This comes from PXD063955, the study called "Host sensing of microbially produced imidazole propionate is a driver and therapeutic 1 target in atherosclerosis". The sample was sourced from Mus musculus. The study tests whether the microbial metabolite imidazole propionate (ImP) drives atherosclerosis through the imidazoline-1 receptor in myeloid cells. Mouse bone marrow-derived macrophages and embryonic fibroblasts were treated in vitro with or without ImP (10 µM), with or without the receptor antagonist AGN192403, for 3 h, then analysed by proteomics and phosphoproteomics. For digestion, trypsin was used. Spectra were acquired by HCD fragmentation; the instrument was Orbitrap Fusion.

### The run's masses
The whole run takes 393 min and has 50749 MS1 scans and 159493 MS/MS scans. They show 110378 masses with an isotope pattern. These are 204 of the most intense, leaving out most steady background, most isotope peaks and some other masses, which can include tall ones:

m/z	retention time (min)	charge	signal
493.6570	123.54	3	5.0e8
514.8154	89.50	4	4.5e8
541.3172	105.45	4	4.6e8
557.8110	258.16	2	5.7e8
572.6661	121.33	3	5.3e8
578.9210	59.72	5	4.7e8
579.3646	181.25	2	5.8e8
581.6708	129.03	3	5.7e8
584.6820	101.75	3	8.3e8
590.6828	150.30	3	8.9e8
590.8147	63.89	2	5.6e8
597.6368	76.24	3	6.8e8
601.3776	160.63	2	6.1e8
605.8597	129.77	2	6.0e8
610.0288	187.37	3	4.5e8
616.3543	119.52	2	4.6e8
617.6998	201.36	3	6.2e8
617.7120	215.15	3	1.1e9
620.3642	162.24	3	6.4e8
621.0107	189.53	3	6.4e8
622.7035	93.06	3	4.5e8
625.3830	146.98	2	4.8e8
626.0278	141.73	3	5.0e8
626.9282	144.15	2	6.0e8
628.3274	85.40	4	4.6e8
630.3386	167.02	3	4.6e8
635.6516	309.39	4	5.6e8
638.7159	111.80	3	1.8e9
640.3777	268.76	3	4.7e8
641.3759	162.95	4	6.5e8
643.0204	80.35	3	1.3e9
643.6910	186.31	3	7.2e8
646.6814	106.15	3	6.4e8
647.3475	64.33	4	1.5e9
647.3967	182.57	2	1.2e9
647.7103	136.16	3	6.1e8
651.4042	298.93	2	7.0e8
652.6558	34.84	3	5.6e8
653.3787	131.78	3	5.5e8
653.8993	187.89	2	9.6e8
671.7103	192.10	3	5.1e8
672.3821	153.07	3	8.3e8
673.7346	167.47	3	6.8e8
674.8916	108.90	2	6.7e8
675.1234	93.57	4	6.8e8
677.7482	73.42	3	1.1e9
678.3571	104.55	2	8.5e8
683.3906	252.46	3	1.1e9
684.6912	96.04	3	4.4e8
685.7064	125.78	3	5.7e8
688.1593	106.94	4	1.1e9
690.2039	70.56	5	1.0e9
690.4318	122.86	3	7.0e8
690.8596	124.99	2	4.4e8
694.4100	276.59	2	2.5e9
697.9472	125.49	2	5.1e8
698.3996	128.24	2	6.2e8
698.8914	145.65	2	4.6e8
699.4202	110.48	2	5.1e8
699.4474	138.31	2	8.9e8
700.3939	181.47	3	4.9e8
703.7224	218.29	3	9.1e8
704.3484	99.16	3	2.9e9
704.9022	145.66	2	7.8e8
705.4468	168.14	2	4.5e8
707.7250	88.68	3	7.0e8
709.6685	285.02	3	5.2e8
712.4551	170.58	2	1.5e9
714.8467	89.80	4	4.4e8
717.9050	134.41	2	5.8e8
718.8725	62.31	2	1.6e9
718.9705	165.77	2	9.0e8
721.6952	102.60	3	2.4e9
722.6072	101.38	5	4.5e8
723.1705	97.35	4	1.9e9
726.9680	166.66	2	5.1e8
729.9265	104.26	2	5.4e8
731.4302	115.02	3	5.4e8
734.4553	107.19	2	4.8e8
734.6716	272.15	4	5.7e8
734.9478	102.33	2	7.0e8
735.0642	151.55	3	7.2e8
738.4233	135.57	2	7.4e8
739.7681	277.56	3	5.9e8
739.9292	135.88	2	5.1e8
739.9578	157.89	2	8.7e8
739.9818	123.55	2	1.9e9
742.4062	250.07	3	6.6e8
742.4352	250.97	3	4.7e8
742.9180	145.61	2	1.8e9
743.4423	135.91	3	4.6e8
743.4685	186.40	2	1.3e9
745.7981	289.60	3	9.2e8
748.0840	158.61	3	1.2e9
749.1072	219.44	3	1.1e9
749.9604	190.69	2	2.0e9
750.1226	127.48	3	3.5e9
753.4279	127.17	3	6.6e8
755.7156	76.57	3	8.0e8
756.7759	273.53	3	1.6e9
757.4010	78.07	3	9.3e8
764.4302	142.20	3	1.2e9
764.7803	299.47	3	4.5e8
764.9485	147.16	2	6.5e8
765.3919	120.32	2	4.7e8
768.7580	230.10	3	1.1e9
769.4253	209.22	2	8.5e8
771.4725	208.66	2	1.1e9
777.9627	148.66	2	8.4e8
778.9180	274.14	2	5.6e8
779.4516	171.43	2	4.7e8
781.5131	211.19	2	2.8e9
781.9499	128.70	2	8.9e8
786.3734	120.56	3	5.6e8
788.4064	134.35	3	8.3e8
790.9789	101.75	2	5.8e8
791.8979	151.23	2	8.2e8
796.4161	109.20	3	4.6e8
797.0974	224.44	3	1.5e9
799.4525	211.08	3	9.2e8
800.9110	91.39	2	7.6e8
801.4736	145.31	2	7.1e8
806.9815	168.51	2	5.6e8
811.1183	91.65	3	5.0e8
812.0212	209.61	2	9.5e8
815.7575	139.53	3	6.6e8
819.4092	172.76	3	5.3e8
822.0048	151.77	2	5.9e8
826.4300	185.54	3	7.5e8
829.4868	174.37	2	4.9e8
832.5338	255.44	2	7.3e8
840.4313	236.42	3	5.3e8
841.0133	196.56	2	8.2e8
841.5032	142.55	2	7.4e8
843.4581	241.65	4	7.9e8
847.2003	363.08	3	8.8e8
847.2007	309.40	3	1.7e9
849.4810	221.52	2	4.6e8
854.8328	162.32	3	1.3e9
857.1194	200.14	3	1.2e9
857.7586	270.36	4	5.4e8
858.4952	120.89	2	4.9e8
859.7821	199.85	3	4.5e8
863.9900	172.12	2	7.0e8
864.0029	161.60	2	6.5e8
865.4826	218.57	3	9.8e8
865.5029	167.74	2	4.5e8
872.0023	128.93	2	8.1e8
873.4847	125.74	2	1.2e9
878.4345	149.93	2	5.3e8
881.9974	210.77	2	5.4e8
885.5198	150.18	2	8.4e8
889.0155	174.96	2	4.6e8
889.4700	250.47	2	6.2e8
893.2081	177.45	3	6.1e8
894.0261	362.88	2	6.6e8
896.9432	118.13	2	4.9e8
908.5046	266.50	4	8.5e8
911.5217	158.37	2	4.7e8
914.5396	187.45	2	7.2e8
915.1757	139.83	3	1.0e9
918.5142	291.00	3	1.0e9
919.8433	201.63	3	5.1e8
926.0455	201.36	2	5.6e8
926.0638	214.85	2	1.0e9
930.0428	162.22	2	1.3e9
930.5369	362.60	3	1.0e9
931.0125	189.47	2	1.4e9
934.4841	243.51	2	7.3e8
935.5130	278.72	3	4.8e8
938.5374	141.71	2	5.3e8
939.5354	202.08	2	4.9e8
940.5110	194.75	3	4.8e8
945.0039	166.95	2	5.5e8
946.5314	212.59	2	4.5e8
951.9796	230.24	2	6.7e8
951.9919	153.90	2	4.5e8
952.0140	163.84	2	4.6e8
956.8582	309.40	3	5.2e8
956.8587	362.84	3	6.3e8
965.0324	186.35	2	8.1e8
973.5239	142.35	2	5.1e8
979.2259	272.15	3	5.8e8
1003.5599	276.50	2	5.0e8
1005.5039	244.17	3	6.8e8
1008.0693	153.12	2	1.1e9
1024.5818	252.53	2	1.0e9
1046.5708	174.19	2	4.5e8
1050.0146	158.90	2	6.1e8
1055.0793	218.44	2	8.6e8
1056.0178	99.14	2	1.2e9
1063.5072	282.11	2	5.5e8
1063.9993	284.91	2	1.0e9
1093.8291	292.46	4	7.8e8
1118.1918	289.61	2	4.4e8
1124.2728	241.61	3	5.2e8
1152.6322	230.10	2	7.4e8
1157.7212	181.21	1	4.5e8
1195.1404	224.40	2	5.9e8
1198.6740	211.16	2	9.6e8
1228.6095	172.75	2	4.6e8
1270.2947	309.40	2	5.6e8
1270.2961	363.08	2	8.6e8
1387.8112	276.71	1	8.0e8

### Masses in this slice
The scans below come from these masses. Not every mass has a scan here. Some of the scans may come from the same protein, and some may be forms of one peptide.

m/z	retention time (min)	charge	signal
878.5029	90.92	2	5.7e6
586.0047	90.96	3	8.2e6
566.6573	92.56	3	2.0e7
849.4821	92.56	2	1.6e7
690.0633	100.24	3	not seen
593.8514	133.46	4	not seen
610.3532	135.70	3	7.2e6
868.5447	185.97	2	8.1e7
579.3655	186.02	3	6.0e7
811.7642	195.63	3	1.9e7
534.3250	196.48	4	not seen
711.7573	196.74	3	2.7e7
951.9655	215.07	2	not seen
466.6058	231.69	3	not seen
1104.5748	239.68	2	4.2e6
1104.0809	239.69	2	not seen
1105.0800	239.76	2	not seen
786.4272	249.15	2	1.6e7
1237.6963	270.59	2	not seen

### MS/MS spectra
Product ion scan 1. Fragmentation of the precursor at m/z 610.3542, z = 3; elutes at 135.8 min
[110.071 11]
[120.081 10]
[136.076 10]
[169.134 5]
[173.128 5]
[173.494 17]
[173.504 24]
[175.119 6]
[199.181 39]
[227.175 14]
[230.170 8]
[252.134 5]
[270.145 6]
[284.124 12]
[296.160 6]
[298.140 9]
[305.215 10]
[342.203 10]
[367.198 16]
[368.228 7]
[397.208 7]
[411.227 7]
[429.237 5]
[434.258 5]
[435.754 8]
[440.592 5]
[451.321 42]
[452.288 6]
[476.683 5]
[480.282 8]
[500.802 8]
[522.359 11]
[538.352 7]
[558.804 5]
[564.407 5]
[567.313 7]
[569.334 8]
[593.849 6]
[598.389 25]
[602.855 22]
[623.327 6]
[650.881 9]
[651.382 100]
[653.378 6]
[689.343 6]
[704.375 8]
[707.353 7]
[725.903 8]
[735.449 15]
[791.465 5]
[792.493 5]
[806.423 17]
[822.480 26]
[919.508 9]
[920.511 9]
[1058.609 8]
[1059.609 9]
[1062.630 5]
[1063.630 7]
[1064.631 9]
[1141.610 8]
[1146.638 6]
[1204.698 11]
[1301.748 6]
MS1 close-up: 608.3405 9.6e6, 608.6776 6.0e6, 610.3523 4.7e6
Interpretation: LLDSVPPTAISHFK(tmtpro) (99%)
Assignments: 651.382 = y9²⁺; 451.321 = y1; 199.181 = a2; 822.480 = y4; 598.389 = y2; 602.855 = y8²⁺; 367.198 = int. PPTA; 735.449 = y3; 227.175 = b2; 110.071 = imm(H); 1204.698 = y8; 120.081 = imm(F); 342.203 = b3; 305.215 = cleaved tag; 480.282 = int. PPTAI; 368.228 = y3²⁺; 411.227 = b4-H2O; 567.313 = int. PPTAIS; 296.160 = int. PPT; 270.145 = int. PTA; 593.849 = y8-H2O²⁺; 1301.748 = y9; 429.237 = b4; 252.134 = int. PTA-H2O

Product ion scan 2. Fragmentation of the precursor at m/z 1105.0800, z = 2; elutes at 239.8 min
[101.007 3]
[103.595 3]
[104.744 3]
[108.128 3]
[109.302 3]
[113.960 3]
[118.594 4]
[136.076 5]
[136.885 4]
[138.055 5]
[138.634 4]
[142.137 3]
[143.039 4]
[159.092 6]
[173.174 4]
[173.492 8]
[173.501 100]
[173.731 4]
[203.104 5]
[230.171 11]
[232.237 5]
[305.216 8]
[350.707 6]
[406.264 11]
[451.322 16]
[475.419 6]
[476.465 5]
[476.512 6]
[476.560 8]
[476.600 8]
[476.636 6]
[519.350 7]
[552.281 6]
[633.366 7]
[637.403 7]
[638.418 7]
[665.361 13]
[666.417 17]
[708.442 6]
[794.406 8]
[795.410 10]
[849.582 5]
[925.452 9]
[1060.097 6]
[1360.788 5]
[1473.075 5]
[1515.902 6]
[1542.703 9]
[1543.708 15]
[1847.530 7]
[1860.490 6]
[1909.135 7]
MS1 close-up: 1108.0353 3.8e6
Interpretation: (tmtpro)-C(cam)SIEMPNISYAWK(tmtpro) with an M+2 precursor (98%)
Assignments: 451.322 = y1; 665.361 = b3; 795.410 = b4 M+1; 925.452 = b5; 305.216 = cleaved tag; 794.406 = b4; 637.403 = y2; 552.281 = b2; 159.092 = imm(W); 708.442 = y3; 136.076 = imm(Y)

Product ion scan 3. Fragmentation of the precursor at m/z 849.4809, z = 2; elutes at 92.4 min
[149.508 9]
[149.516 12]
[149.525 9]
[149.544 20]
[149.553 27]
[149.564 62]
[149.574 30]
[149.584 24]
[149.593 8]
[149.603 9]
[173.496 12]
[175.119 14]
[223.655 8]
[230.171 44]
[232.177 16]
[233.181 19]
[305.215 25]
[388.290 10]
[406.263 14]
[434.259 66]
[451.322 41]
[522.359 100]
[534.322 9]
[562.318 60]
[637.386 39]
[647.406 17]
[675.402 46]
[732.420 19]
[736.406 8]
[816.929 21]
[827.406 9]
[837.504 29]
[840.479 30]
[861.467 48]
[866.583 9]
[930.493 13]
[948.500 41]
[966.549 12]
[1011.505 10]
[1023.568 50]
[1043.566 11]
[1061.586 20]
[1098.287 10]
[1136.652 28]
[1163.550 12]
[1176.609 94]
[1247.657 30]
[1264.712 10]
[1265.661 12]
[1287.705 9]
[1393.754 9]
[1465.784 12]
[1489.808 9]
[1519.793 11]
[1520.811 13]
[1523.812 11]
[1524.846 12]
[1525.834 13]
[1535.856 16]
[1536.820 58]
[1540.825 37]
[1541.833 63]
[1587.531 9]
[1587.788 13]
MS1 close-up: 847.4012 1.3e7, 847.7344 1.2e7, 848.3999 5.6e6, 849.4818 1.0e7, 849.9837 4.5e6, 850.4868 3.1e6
Interpretation: (tmtpro)-EQLGESIDAK(tmtpro) (99%)
Assignments: 522.359 = y2; 1176.609 = b8; 434.259 = b1; 562.318 = b2; 1023.568 = y7; 861.467 = b5; 675.402 = b3; 948.500 = b6; 451.322 = y1; 637.386 = y3; 840.479 = parent-H2O²⁺; 1247.657 = b9; 837.504 = y5; 1136.652 = y8; 305.215 = cleaved tag; 1061.586 = b7; 732.420 = b4; 647.406 = a3; 406.263 = a1; 930.493 = b6-H2O; 966.549 = y6; 1043.566 = b7-H2O; 1264.712 = y9; 534.322 = a2

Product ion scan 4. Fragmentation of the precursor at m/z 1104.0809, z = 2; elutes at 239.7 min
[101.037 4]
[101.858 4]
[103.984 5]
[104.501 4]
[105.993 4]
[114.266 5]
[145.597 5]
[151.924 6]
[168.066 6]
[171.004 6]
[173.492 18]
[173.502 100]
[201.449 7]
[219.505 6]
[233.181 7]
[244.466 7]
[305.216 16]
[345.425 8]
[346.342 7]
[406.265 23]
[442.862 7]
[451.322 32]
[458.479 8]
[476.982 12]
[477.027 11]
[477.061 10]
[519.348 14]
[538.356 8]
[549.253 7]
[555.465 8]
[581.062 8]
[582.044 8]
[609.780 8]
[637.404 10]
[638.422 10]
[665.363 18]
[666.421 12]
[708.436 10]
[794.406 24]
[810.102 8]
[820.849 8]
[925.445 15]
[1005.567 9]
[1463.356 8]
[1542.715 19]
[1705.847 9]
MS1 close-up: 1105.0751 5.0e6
Interpretation: (tmtpro)-C(cam)SIEMPNISYAWK(tmtpro) (85%)
Assignments: 451.322 = y1; 794.406 = b4; 665.363 = b3; 305.216 = cleaved tag; 925.445 = b5; 637.404 = y2; 708.436 = y3

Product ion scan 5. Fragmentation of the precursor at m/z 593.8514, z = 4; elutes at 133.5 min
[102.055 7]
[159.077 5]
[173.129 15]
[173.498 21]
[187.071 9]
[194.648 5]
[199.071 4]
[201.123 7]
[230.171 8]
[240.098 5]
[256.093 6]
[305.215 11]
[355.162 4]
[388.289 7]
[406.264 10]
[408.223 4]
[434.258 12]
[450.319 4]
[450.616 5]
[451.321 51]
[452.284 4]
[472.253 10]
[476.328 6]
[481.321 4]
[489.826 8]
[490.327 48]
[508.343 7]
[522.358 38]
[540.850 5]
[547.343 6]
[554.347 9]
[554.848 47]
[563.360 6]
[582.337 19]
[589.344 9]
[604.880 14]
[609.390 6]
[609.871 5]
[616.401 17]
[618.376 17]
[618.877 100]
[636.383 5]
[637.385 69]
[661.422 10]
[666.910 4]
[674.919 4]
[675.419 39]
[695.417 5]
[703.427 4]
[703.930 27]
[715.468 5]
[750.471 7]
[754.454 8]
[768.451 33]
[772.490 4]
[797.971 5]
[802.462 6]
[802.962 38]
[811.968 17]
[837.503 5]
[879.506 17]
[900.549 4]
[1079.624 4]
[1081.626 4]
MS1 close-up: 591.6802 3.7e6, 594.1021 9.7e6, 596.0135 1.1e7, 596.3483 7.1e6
Against scan 3, the neutral mass is about 674.43 Da heavier. Shared peaks include scan 3's b1, y1, y2, y3 and y5.
Interpretation: (tmtpro)-ELK(tmtpro)EQLGESIDAK(tmtpro) (99%)
Assignments: 618.877 = b5²⁺; 637.385 = y3; 451.321 = y1; 490.327 = b3²⁺; 554.848 = b4²⁺; 675.419 = b6²⁺; 802.962 = b9-H2O²⁺; 522.358 = y2; 768.451 = b8²⁺; 703.930 = b7²⁺; 811.968 = b9²⁺; 173.129 = int. SI-CO; 434.258 = b1; 305.215 = cleaved tag; 406.264 = a1; 187.071 = int. GE; 201.123 = int. SI; 102.055 = imm(E); 750.471 = y4; 547.343 = b2; 695.417 = b7-NH3²⁺; 159.077 = int. GE-CO; 609.871 = b5-H2O²⁺; 837.503 = y5; 481.321 = b3-H2O²⁺; 666.910 = b6-NH3²⁺

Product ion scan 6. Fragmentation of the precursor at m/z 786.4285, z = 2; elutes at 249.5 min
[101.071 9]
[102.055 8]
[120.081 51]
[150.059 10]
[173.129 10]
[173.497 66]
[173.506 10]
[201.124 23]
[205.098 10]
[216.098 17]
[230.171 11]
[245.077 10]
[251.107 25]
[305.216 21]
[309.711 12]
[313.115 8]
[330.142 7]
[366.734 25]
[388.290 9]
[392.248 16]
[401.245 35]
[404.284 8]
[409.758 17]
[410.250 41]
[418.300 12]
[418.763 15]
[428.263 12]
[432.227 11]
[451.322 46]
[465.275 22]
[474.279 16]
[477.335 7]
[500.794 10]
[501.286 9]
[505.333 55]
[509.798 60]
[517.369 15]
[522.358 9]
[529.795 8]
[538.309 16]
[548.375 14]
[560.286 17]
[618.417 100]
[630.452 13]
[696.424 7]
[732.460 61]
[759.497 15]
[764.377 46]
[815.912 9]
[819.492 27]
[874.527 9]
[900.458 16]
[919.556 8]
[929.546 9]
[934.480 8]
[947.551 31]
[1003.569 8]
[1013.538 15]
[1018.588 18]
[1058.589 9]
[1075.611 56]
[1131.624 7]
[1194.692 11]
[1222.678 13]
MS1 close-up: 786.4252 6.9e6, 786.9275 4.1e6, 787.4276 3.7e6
Interpretation: (tmtpro)-SLINSQAGFVTM (99%)
Assignments: 618.417 = b3; 732.460 = b4; 1075.611 = b8; 505.333 = b2; 120.081 = imm(F); 947.551 = b6; 819.492 = b5; 251.107 = y2; 305.216 = cleaved tag; 1018.588 = b7; 392.248 = b1; 1222.678 = b9; 1194.692 = a9; 150.059 = y1; 929.546 = b6-H2O; 1058.589 = b8-NH3; 101.071 = imm(Q); 919.556 = a6; 330.142 = int. NSQ; 477.335 = a2

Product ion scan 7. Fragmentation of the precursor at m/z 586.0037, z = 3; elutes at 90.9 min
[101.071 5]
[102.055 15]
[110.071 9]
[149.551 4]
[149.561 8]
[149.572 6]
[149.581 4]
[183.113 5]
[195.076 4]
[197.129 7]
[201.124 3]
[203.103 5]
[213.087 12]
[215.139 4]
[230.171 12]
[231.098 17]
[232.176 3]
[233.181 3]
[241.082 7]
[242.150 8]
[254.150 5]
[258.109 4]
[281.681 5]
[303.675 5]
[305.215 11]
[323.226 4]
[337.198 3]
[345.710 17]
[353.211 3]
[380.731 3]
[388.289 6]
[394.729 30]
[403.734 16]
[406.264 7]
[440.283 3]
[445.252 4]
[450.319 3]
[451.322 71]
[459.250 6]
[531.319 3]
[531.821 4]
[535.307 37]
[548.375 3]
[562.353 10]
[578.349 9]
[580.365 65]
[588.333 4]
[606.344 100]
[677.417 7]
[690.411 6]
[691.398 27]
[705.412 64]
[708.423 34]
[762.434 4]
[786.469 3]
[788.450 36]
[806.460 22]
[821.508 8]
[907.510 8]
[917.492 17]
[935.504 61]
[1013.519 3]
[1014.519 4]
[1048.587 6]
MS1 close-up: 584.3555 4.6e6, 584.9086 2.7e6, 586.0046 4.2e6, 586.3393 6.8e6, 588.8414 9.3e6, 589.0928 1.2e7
Interpretation: (tmtpro)-TEAVTEIQEK(tmtpro) (99%)
Assignments: 606.344 = b3; 451.322 = y1; 580.365 = y2; 705.412 = b4; 935.504 = b6; 535.307 = b2; 788.450 = b5-H2O; 708.423 = y3; 691.398 = y3-NH3; 806.460 = b5; 345.710 = y3-H2O²⁺; 917.492 = b6-H2O; 231.098 = int. TE; 102.055 = imm(E); 213.087 = int. TE-H2O; 305.215 = cleaved tag; 562.353 = y2-H2O; 578.349 = a3; 907.510 = a6; 242.150 = int. IQ; 821.508 = y4; 677.417 = a4; 406.264 = b1; 1048.587 = b7; 690.411 = y3-H2O; 183.113 = int. VT-H2O; 101.071 = imm(Q); 203.103 = int. TE-CO; 281.681 = y2-H2O²⁺; 588.333 = b3-H2O; 258.109 = int. QE; 201.124 = int. VT

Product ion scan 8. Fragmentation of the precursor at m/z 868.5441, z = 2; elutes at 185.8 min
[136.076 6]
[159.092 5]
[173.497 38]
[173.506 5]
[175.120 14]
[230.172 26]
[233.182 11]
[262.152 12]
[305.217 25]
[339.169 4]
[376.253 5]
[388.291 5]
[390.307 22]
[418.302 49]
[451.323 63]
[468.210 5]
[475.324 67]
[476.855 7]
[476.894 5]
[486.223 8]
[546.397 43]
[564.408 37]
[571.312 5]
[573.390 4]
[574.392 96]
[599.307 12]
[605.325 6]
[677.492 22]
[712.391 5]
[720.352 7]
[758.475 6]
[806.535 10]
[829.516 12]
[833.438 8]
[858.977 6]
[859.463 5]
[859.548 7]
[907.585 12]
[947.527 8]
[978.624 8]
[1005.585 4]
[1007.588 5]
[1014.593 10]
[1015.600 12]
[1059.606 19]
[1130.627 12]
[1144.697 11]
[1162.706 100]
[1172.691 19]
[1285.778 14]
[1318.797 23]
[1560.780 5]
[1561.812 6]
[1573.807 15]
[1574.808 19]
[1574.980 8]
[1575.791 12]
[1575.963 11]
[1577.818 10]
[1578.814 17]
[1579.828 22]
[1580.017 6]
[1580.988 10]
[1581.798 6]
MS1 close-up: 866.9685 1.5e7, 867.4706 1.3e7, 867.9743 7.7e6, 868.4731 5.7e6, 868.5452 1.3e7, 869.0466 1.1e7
Interpretation: (tmtpro)-IGVPSATEIIK(tmtpro) (99%)
Assignments: 1162.706 = y8; 574.392 = b3; 475.324 = b2; 451.323 = y1; 418.302 = b1; 546.397 = a3; 564.408 = y2; 305.217 = cleaved tag; 1318.797 = y10; 390.307 = a1; 677.492 = y3; 1172.691 = b9; 1059.606 = b8; 1285.778 = b10; 599.307 = int. PSATEI; 907.585 = y5; 829.516 = b6; 1144.697 = y8-H2O; 806.535 = y4; 486.223 = int. PSATE; 978.624 = y6; 859.548 = parent-H2O²⁺; 758.475 = b5

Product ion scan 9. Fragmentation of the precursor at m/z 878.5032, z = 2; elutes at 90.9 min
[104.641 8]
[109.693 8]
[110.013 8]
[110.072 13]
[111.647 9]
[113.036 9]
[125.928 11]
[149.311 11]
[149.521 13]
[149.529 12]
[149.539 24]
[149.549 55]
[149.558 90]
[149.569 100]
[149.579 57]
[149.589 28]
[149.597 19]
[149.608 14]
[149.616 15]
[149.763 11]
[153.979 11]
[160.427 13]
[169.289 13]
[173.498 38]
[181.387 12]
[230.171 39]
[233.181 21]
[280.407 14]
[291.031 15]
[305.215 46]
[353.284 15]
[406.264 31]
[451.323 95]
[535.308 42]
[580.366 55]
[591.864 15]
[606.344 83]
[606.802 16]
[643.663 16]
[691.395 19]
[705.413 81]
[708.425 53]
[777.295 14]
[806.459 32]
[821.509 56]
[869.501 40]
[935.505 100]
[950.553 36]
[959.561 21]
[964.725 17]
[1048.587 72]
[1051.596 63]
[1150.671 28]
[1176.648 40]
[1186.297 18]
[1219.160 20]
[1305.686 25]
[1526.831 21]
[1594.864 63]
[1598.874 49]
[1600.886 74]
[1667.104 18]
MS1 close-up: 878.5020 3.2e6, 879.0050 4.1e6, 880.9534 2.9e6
The same neutral mass as scan 7, at another charge and at about the same time. Shared peaks include scan 7's b4, b5, b6, b7, y1, y2, y3 and y4.
Interpretation: (tmtpro)-TEAVTEIQEK(tmtpro) (99%)
Assignments: 935.505 = b6; 451.323 = y1; 606.344 = b3; 705.413 = b4; 1048.587 = b7; 1051.596 = y6; 821.509 = y4; 580.366 = y2; 708.425 = y3; 305.215 = cleaved tag; 535.308 = b2; 869.501 = parent-H2O²⁺; 1176.648 = b8; 950.553 = y5; 806.459 = b5; 406.264 = b1; 1150.671 = y7; 1305.686 = b9; 691.395 = y3-NH3

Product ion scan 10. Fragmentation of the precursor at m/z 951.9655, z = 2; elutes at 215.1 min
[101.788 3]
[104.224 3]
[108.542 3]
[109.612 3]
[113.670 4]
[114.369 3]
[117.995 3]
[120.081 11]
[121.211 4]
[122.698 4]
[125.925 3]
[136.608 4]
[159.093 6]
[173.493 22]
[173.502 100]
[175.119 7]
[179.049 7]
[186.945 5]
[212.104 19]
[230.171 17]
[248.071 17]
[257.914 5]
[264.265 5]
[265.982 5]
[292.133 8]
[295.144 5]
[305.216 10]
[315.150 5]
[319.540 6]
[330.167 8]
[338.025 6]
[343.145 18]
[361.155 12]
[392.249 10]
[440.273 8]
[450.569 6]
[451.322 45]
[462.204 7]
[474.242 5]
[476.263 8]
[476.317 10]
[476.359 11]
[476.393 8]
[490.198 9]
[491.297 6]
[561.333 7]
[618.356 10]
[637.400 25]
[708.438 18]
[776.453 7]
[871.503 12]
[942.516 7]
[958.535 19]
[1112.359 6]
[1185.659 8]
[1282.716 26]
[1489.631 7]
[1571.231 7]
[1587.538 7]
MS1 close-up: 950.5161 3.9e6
Compared with scan 4, this peptide measures about 304.23 Da lighter. Shared peaks include scan 4's y1, y2 and y3.
Interpretation: C(cam)SIEMPNISYAWK(tmtpro) (90%)
Assignments: 451.322 = y1; 1282.716 = y8; 637.400 = y2; 958.535 = y5; 708.438 = y3; 343.145 = b3-H2O; 248.071 = b2; 871.503 = y4; 361.155 = b3; 305.216 = cleaved tag; 490.198 = b4; 330.167 = int. SIE; 1185.659 = y7; 462.204 = a4; 159.093 = imm(W)

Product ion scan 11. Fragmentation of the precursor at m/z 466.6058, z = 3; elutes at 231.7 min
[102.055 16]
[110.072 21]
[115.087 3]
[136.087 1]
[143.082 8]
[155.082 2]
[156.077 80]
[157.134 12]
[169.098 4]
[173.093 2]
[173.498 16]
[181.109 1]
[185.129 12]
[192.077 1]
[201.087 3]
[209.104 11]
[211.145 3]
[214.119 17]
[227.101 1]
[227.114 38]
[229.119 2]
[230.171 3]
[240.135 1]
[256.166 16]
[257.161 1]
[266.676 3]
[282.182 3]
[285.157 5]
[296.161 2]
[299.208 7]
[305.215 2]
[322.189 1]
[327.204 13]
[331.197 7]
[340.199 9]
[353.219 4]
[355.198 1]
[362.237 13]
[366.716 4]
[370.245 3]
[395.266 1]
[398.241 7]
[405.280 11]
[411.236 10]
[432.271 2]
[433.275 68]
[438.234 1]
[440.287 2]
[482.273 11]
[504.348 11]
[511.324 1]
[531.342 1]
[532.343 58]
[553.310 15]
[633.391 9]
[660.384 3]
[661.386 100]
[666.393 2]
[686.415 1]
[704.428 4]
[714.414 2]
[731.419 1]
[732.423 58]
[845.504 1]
Interpretation: (tmtpro)-GAVEALAAALAH (99%)
Assignments: 661.386 = b4; 156.077 = y1; 433.275 = b2; 532.343 = b3; 732.423 = b5; 227.114 = y2; 110.072 = imm(H); 214.119 = int. AAA; 102.055 = imm(E); 256.166 = int. ALA; 553.310 = y6; 327.204 = int. ALAA; 362.237 = b1; 157.134 = int. AL-CO; 185.129 = int. AL; 482.273 = y5; 209.104 = y2-H2O; 405.280 = a2; 504.348 = a3; 411.236 = y4; 633.391 = a4; 340.199 = y3; 143.082 = int. AA; 704.428 = a5; 115.087 = int. AA-CO; 201.087 = int. EA; 305.215 = cleaved tag; 173.093 = int. EA-CO; 229.119 = int. VE; 666.393 = y7; 714.414 = b5-H2O; 322.189 = y3-H2O; 845.504 = b6

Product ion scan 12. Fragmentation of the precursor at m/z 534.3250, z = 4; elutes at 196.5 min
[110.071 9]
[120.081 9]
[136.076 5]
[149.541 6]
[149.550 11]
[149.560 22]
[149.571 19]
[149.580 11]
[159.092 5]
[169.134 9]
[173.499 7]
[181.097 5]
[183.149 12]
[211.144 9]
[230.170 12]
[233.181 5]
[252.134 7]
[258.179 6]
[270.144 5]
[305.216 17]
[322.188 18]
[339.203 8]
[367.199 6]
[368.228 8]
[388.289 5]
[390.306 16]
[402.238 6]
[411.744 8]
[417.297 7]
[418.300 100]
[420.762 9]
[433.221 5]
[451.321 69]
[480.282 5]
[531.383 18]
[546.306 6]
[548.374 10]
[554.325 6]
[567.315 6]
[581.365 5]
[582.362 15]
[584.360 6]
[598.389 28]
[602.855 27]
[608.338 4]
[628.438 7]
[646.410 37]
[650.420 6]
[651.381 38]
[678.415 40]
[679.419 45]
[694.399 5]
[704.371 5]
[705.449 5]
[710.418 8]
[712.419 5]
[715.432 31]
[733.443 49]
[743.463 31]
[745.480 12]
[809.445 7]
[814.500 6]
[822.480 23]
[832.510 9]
Interpretation: (tmtpro)-LLDSVPPTAISHFK(tmtpro) with an M+1 precursor (90%)
Assignments: 418.300 = b1; 451.321 = y1; 733.443 = b4; 651.381 = y9²⁺; 646.410 = b3; 715.432 = b4-H2O; 598.389 = y2; 602.855 = y8²⁺; 822.480 = y4; 531.383 = b2; 305.216 = cleaved tag; 390.306 = a1; 582.362 = y2-NH3 M+1; 120.081 = imm(F); 110.071 = imm(H); 832.510 = b5; 368.228 = y3²⁺; 411.744 = y4²⁺; 252.134 = int. PTA-H2O; 554.325 = y7²⁺; 402.238 = y8³⁺; 814.500 = b5-H2O; 367.199 = int. PPTA; 567.315 = int. PPTAIS; 270.144 = int. PTA; 581.365 = y2-NH3; 705.449 = a4; 480.282 = int. PPTAI

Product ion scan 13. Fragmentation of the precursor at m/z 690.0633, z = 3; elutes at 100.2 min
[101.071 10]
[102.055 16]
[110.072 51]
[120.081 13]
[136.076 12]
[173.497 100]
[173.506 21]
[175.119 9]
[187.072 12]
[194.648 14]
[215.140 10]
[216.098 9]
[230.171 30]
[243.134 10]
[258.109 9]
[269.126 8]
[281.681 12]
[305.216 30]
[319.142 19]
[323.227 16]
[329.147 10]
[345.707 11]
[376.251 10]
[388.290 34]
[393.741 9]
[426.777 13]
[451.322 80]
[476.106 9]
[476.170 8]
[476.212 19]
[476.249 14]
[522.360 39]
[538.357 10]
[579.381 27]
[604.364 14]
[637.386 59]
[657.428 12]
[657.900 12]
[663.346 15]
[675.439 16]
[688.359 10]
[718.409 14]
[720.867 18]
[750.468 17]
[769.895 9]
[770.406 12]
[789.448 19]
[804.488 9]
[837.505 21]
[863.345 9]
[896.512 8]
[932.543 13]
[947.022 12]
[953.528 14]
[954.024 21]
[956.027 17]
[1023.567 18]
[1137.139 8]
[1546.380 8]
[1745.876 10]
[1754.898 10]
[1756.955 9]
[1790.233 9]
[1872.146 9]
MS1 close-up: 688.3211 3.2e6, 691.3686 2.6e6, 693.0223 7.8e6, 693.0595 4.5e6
Relative to scan 5, the neutral mass is about 304.21 Da lighter. Recurring here: that scan's y1, y2, y3, y4 and y5. Shifted by that mass: that scan's b2 to 243.134.
Interpretation: ELK(tmtpro)EQLGESIDAK(tmtpro) (99%)
Assignments: 451.322 = y1; 637.386 = y3; 522.360 = y2; 305.216 = cleaved tag; 837.505 = y5; 1023.567 = y7; 750.468 = y4; 102.055 = a1; 675.439 = b3; 932.543 = b5; 657.428 = b3-H2O; 215.140 = a2; 243.134 = b2; 101.071 = imm(Q); 393.741 = b4-H2O²⁺; 804.488 = b4

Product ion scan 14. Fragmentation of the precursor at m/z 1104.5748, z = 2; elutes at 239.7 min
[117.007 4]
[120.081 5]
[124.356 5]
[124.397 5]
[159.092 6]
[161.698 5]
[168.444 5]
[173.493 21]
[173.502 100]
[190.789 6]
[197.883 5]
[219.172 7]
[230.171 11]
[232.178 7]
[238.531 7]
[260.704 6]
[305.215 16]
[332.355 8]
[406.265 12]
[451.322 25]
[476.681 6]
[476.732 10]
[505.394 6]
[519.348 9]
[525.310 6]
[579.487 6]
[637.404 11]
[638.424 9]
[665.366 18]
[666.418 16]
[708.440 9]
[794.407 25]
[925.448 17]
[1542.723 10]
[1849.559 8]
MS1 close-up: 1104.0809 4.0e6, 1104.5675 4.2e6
Interpretation: (tmtpro)-C(cam)SIEMPNISYAWK(tmtpro) with an M+1 precursor (85%); (tmtpro)-C(cam)SIEMPN(deam)ISYAWK(tmtpro) (10%)
Assignments (best match): 794.407 = b4; 451.322 = y1; 665.366 = b3; 925.448 = b5; 305.215 = cleaved tag; 637.404 = y2; 708.440 = y3; 159.092 = imm(W)

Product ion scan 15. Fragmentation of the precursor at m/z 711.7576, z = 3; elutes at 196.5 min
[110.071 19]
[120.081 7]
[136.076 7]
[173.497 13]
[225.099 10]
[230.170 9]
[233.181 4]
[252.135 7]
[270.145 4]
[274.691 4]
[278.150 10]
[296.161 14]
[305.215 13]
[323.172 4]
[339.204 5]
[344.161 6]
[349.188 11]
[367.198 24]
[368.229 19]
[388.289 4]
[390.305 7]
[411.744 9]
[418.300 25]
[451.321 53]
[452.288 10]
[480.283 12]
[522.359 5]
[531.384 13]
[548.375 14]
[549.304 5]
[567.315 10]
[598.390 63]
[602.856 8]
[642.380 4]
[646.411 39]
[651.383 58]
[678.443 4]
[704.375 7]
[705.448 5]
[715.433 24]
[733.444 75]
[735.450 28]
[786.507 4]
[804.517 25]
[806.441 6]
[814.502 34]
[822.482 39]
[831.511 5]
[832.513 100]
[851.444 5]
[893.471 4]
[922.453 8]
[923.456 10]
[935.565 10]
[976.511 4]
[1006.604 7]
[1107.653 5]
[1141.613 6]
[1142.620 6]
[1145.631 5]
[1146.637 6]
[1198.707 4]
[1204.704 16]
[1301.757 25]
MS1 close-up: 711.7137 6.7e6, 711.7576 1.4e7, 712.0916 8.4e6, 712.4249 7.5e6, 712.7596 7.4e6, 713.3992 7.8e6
Against scan 1, the neutral mass is about 304.21 Da heavier. The peaks in common include scan 1's y2, y3, y3²⁺, y4, y8, y8²⁺, y9 and y9²⁺. Shifted by that mass: scan 1's b2 to 531.384, b3 to 646.411, b4 to 733.444.
Interpretation: (tmtpro)-LLDSVPPTAISHFK(tmtpro) (99%)
Assignments: 832.513 = b5; 733.444 = b4; 598.390 = y2; 651.383 = y9²⁺; 451.321 = y1; 646.411 = b3; 822.482 = y4; 814.502 = b5-H2O; 735.450 = y3; 1301.757 = y9; 804.517 = a5; 418.300 = b1; 715.433 = b4-H2O; 367.198 = int. PPTA; 368.229 = y3²⁺; 110.071 = imm(H); 1204.704 = y8; 296.161 = int. PPT; 305.215 = cleaved tag; 531.384 = b2; 480.283 = int. PPTAI; 278.150 = int. PPT-H2O; 567.315 = int. PPTAIS; 935.565 = y5; 225.099 = int. SH; 411.744 = y4²⁺; 602.856 = y8²⁺; 120.081 = imm(F); 390.305 = a1; 1006.604 = y6; 252.135 = int. PTA-H2O; 1107.653 = y7; 705.448 = a4; 270.145 = int. PTA; 1198.707 = b9; 642.380 = y9-H2O²⁺

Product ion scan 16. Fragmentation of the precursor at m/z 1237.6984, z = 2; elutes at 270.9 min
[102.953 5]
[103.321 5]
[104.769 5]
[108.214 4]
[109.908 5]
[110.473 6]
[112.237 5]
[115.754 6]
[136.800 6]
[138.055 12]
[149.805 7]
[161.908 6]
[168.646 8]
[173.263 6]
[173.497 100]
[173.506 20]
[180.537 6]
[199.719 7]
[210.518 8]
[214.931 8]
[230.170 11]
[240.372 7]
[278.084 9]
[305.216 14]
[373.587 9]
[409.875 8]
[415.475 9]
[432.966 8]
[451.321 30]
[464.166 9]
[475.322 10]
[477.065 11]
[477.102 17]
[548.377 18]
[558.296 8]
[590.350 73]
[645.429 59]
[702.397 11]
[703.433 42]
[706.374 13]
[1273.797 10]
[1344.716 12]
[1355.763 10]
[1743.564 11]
Interpretation: (tmtpro)-GLDIPEVDLVVQSC(cam)PPK(tmtpro) (90%)
Assignments: 590.350 = b3; 645.429 = y3; 703.433 = b4; 451.321 = y1; 548.377 = y2; 305.216 = cleaved tag; 475.322 = b2

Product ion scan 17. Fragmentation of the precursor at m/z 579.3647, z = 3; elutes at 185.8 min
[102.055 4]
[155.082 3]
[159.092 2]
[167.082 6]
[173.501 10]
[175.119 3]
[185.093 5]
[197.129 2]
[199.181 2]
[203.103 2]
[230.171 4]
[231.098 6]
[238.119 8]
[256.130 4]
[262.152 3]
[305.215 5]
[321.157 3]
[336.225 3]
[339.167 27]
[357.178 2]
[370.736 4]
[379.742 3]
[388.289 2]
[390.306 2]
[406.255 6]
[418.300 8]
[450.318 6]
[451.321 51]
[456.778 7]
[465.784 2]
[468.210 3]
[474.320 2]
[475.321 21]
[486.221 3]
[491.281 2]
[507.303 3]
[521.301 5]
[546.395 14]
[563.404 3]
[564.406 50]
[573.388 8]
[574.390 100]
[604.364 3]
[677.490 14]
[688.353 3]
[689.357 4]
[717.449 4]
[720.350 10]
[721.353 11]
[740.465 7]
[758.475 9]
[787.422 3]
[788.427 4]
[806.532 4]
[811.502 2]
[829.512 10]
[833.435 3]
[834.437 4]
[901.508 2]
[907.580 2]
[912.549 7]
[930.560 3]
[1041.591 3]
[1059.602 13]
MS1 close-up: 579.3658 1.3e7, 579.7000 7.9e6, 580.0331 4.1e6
Same neutral mass as scan 8, at another charge and at about the same time. Recurring here: scan 8's b5, b6, b8, y1, y2, y3, y4 and y5.
Interpretation: (tmtpro)-IGVPSATEIIK(tmtpro) (99%)
Assignments: 574.390 = b3; 451.321 = y1; 564.406 = y2; 475.321 = b2; 677.490 = y3; 546.395 = a3; 1059.602 = b8; 829.512 = b6; 758.475 = b5; 418.300 = b1; 238.119 = int. PSA-H2O; 740.465 = b5-H2O; 912.549 = b7-H2O; 231.098 = int. TE; 167.082 = int. PS-H2O; 185.093 = int. PS; 305.215 = cleaved tag; 102.055 = imm(E); 806.532 = y4; 256.130 = int. PSA; 930.560 = b7; 486.221 = int. PSATE; 1041.591 = b8-H2O; 203.103 = int. TE-CO; 811.502 = b6-H2O; 390.306 = a1; 907.580 = y5; 197.129 = int. VP; 357.178 = int. PSAT
Likely also present: (tmtpro)-ANDDIIVNWVNR (3+), giving 175.119 = y1; 688.353 = y5; 720.350 = b4; 787.422 = y6; 833.435 = b5

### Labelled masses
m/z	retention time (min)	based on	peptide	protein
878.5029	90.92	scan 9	(tmtpro)-TEAVTEIQEK(tmtpro)	Ddx21
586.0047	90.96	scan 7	(tmtpro)-TEAVTEIQEK(tmtpro)	Ddx21
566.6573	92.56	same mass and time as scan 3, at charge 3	(tmtpro)-EQLGESIDAK(tmtpro)	Ddx21
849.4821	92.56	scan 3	(tmtpro)-EQLGESIDAK(tmtpro)	Ddx21
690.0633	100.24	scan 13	ELK(tmtpro)EQLGESIDAK(tmtpro)	Ddx21
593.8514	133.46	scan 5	(tmtpro)-ELK(tmtpro)EQLGESIDAK(tmtpro)	Ddx21
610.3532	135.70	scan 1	LLDSVPPTAISHFK(tmtpro)	Ddx21
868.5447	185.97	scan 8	(tmtpro)-IGVPSATEIIK(tmtpro)	Ddx21
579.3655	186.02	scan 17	(tmtpro)-IGVPSATEIIK(tmtpro)	Ddx21
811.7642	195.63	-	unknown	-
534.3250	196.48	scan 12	(tmtpro)-LLDSVPPTAISHFK(tmtpro) with an M+1 precursor	Ddx21
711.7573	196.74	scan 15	(tmtpro)-LLDSVPPTAISHFK(tmtpro)	Ddx21
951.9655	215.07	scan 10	C(cam)SIEMPNISYAWK(tmtpro)	Ddx21
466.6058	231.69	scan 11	(tmtpro)-GAVEALAAALAH	Ddx21
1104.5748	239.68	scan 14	(tmtpro)-C(cam)SIEMPNISYAWK(tmtpro) with an M+1 precursor	Ddx21
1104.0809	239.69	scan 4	(tmtpro)-C(cam)SIEMPNISYAWK(tmtpro)	Ddx21
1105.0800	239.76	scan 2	(tmtpro)-C(cam)SIEMPNISYAWK(tmtpro) with an M+2 precursor	Ddx21
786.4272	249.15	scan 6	(tmtpro)-SLINSQAGFVTM	Ddx21
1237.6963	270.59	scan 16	(tmtpro)-GLDIPEVDLVVQSC(cam)PPK(tmtpro)	Ddx21

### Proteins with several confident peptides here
- Scans 1, 2, 3, 4, 5, 6, 7, 8, 9, 10, 11, 12, 13, 14, 15, 16 and 17: 9 peptides of Nucleolar RNA helicase 2 (Ddx21, Q9JIK5). These scans cover residues 572-588, 635-645, 654-667, 678-689, 700-711, 715-740 and 759-768 of its 851 residues.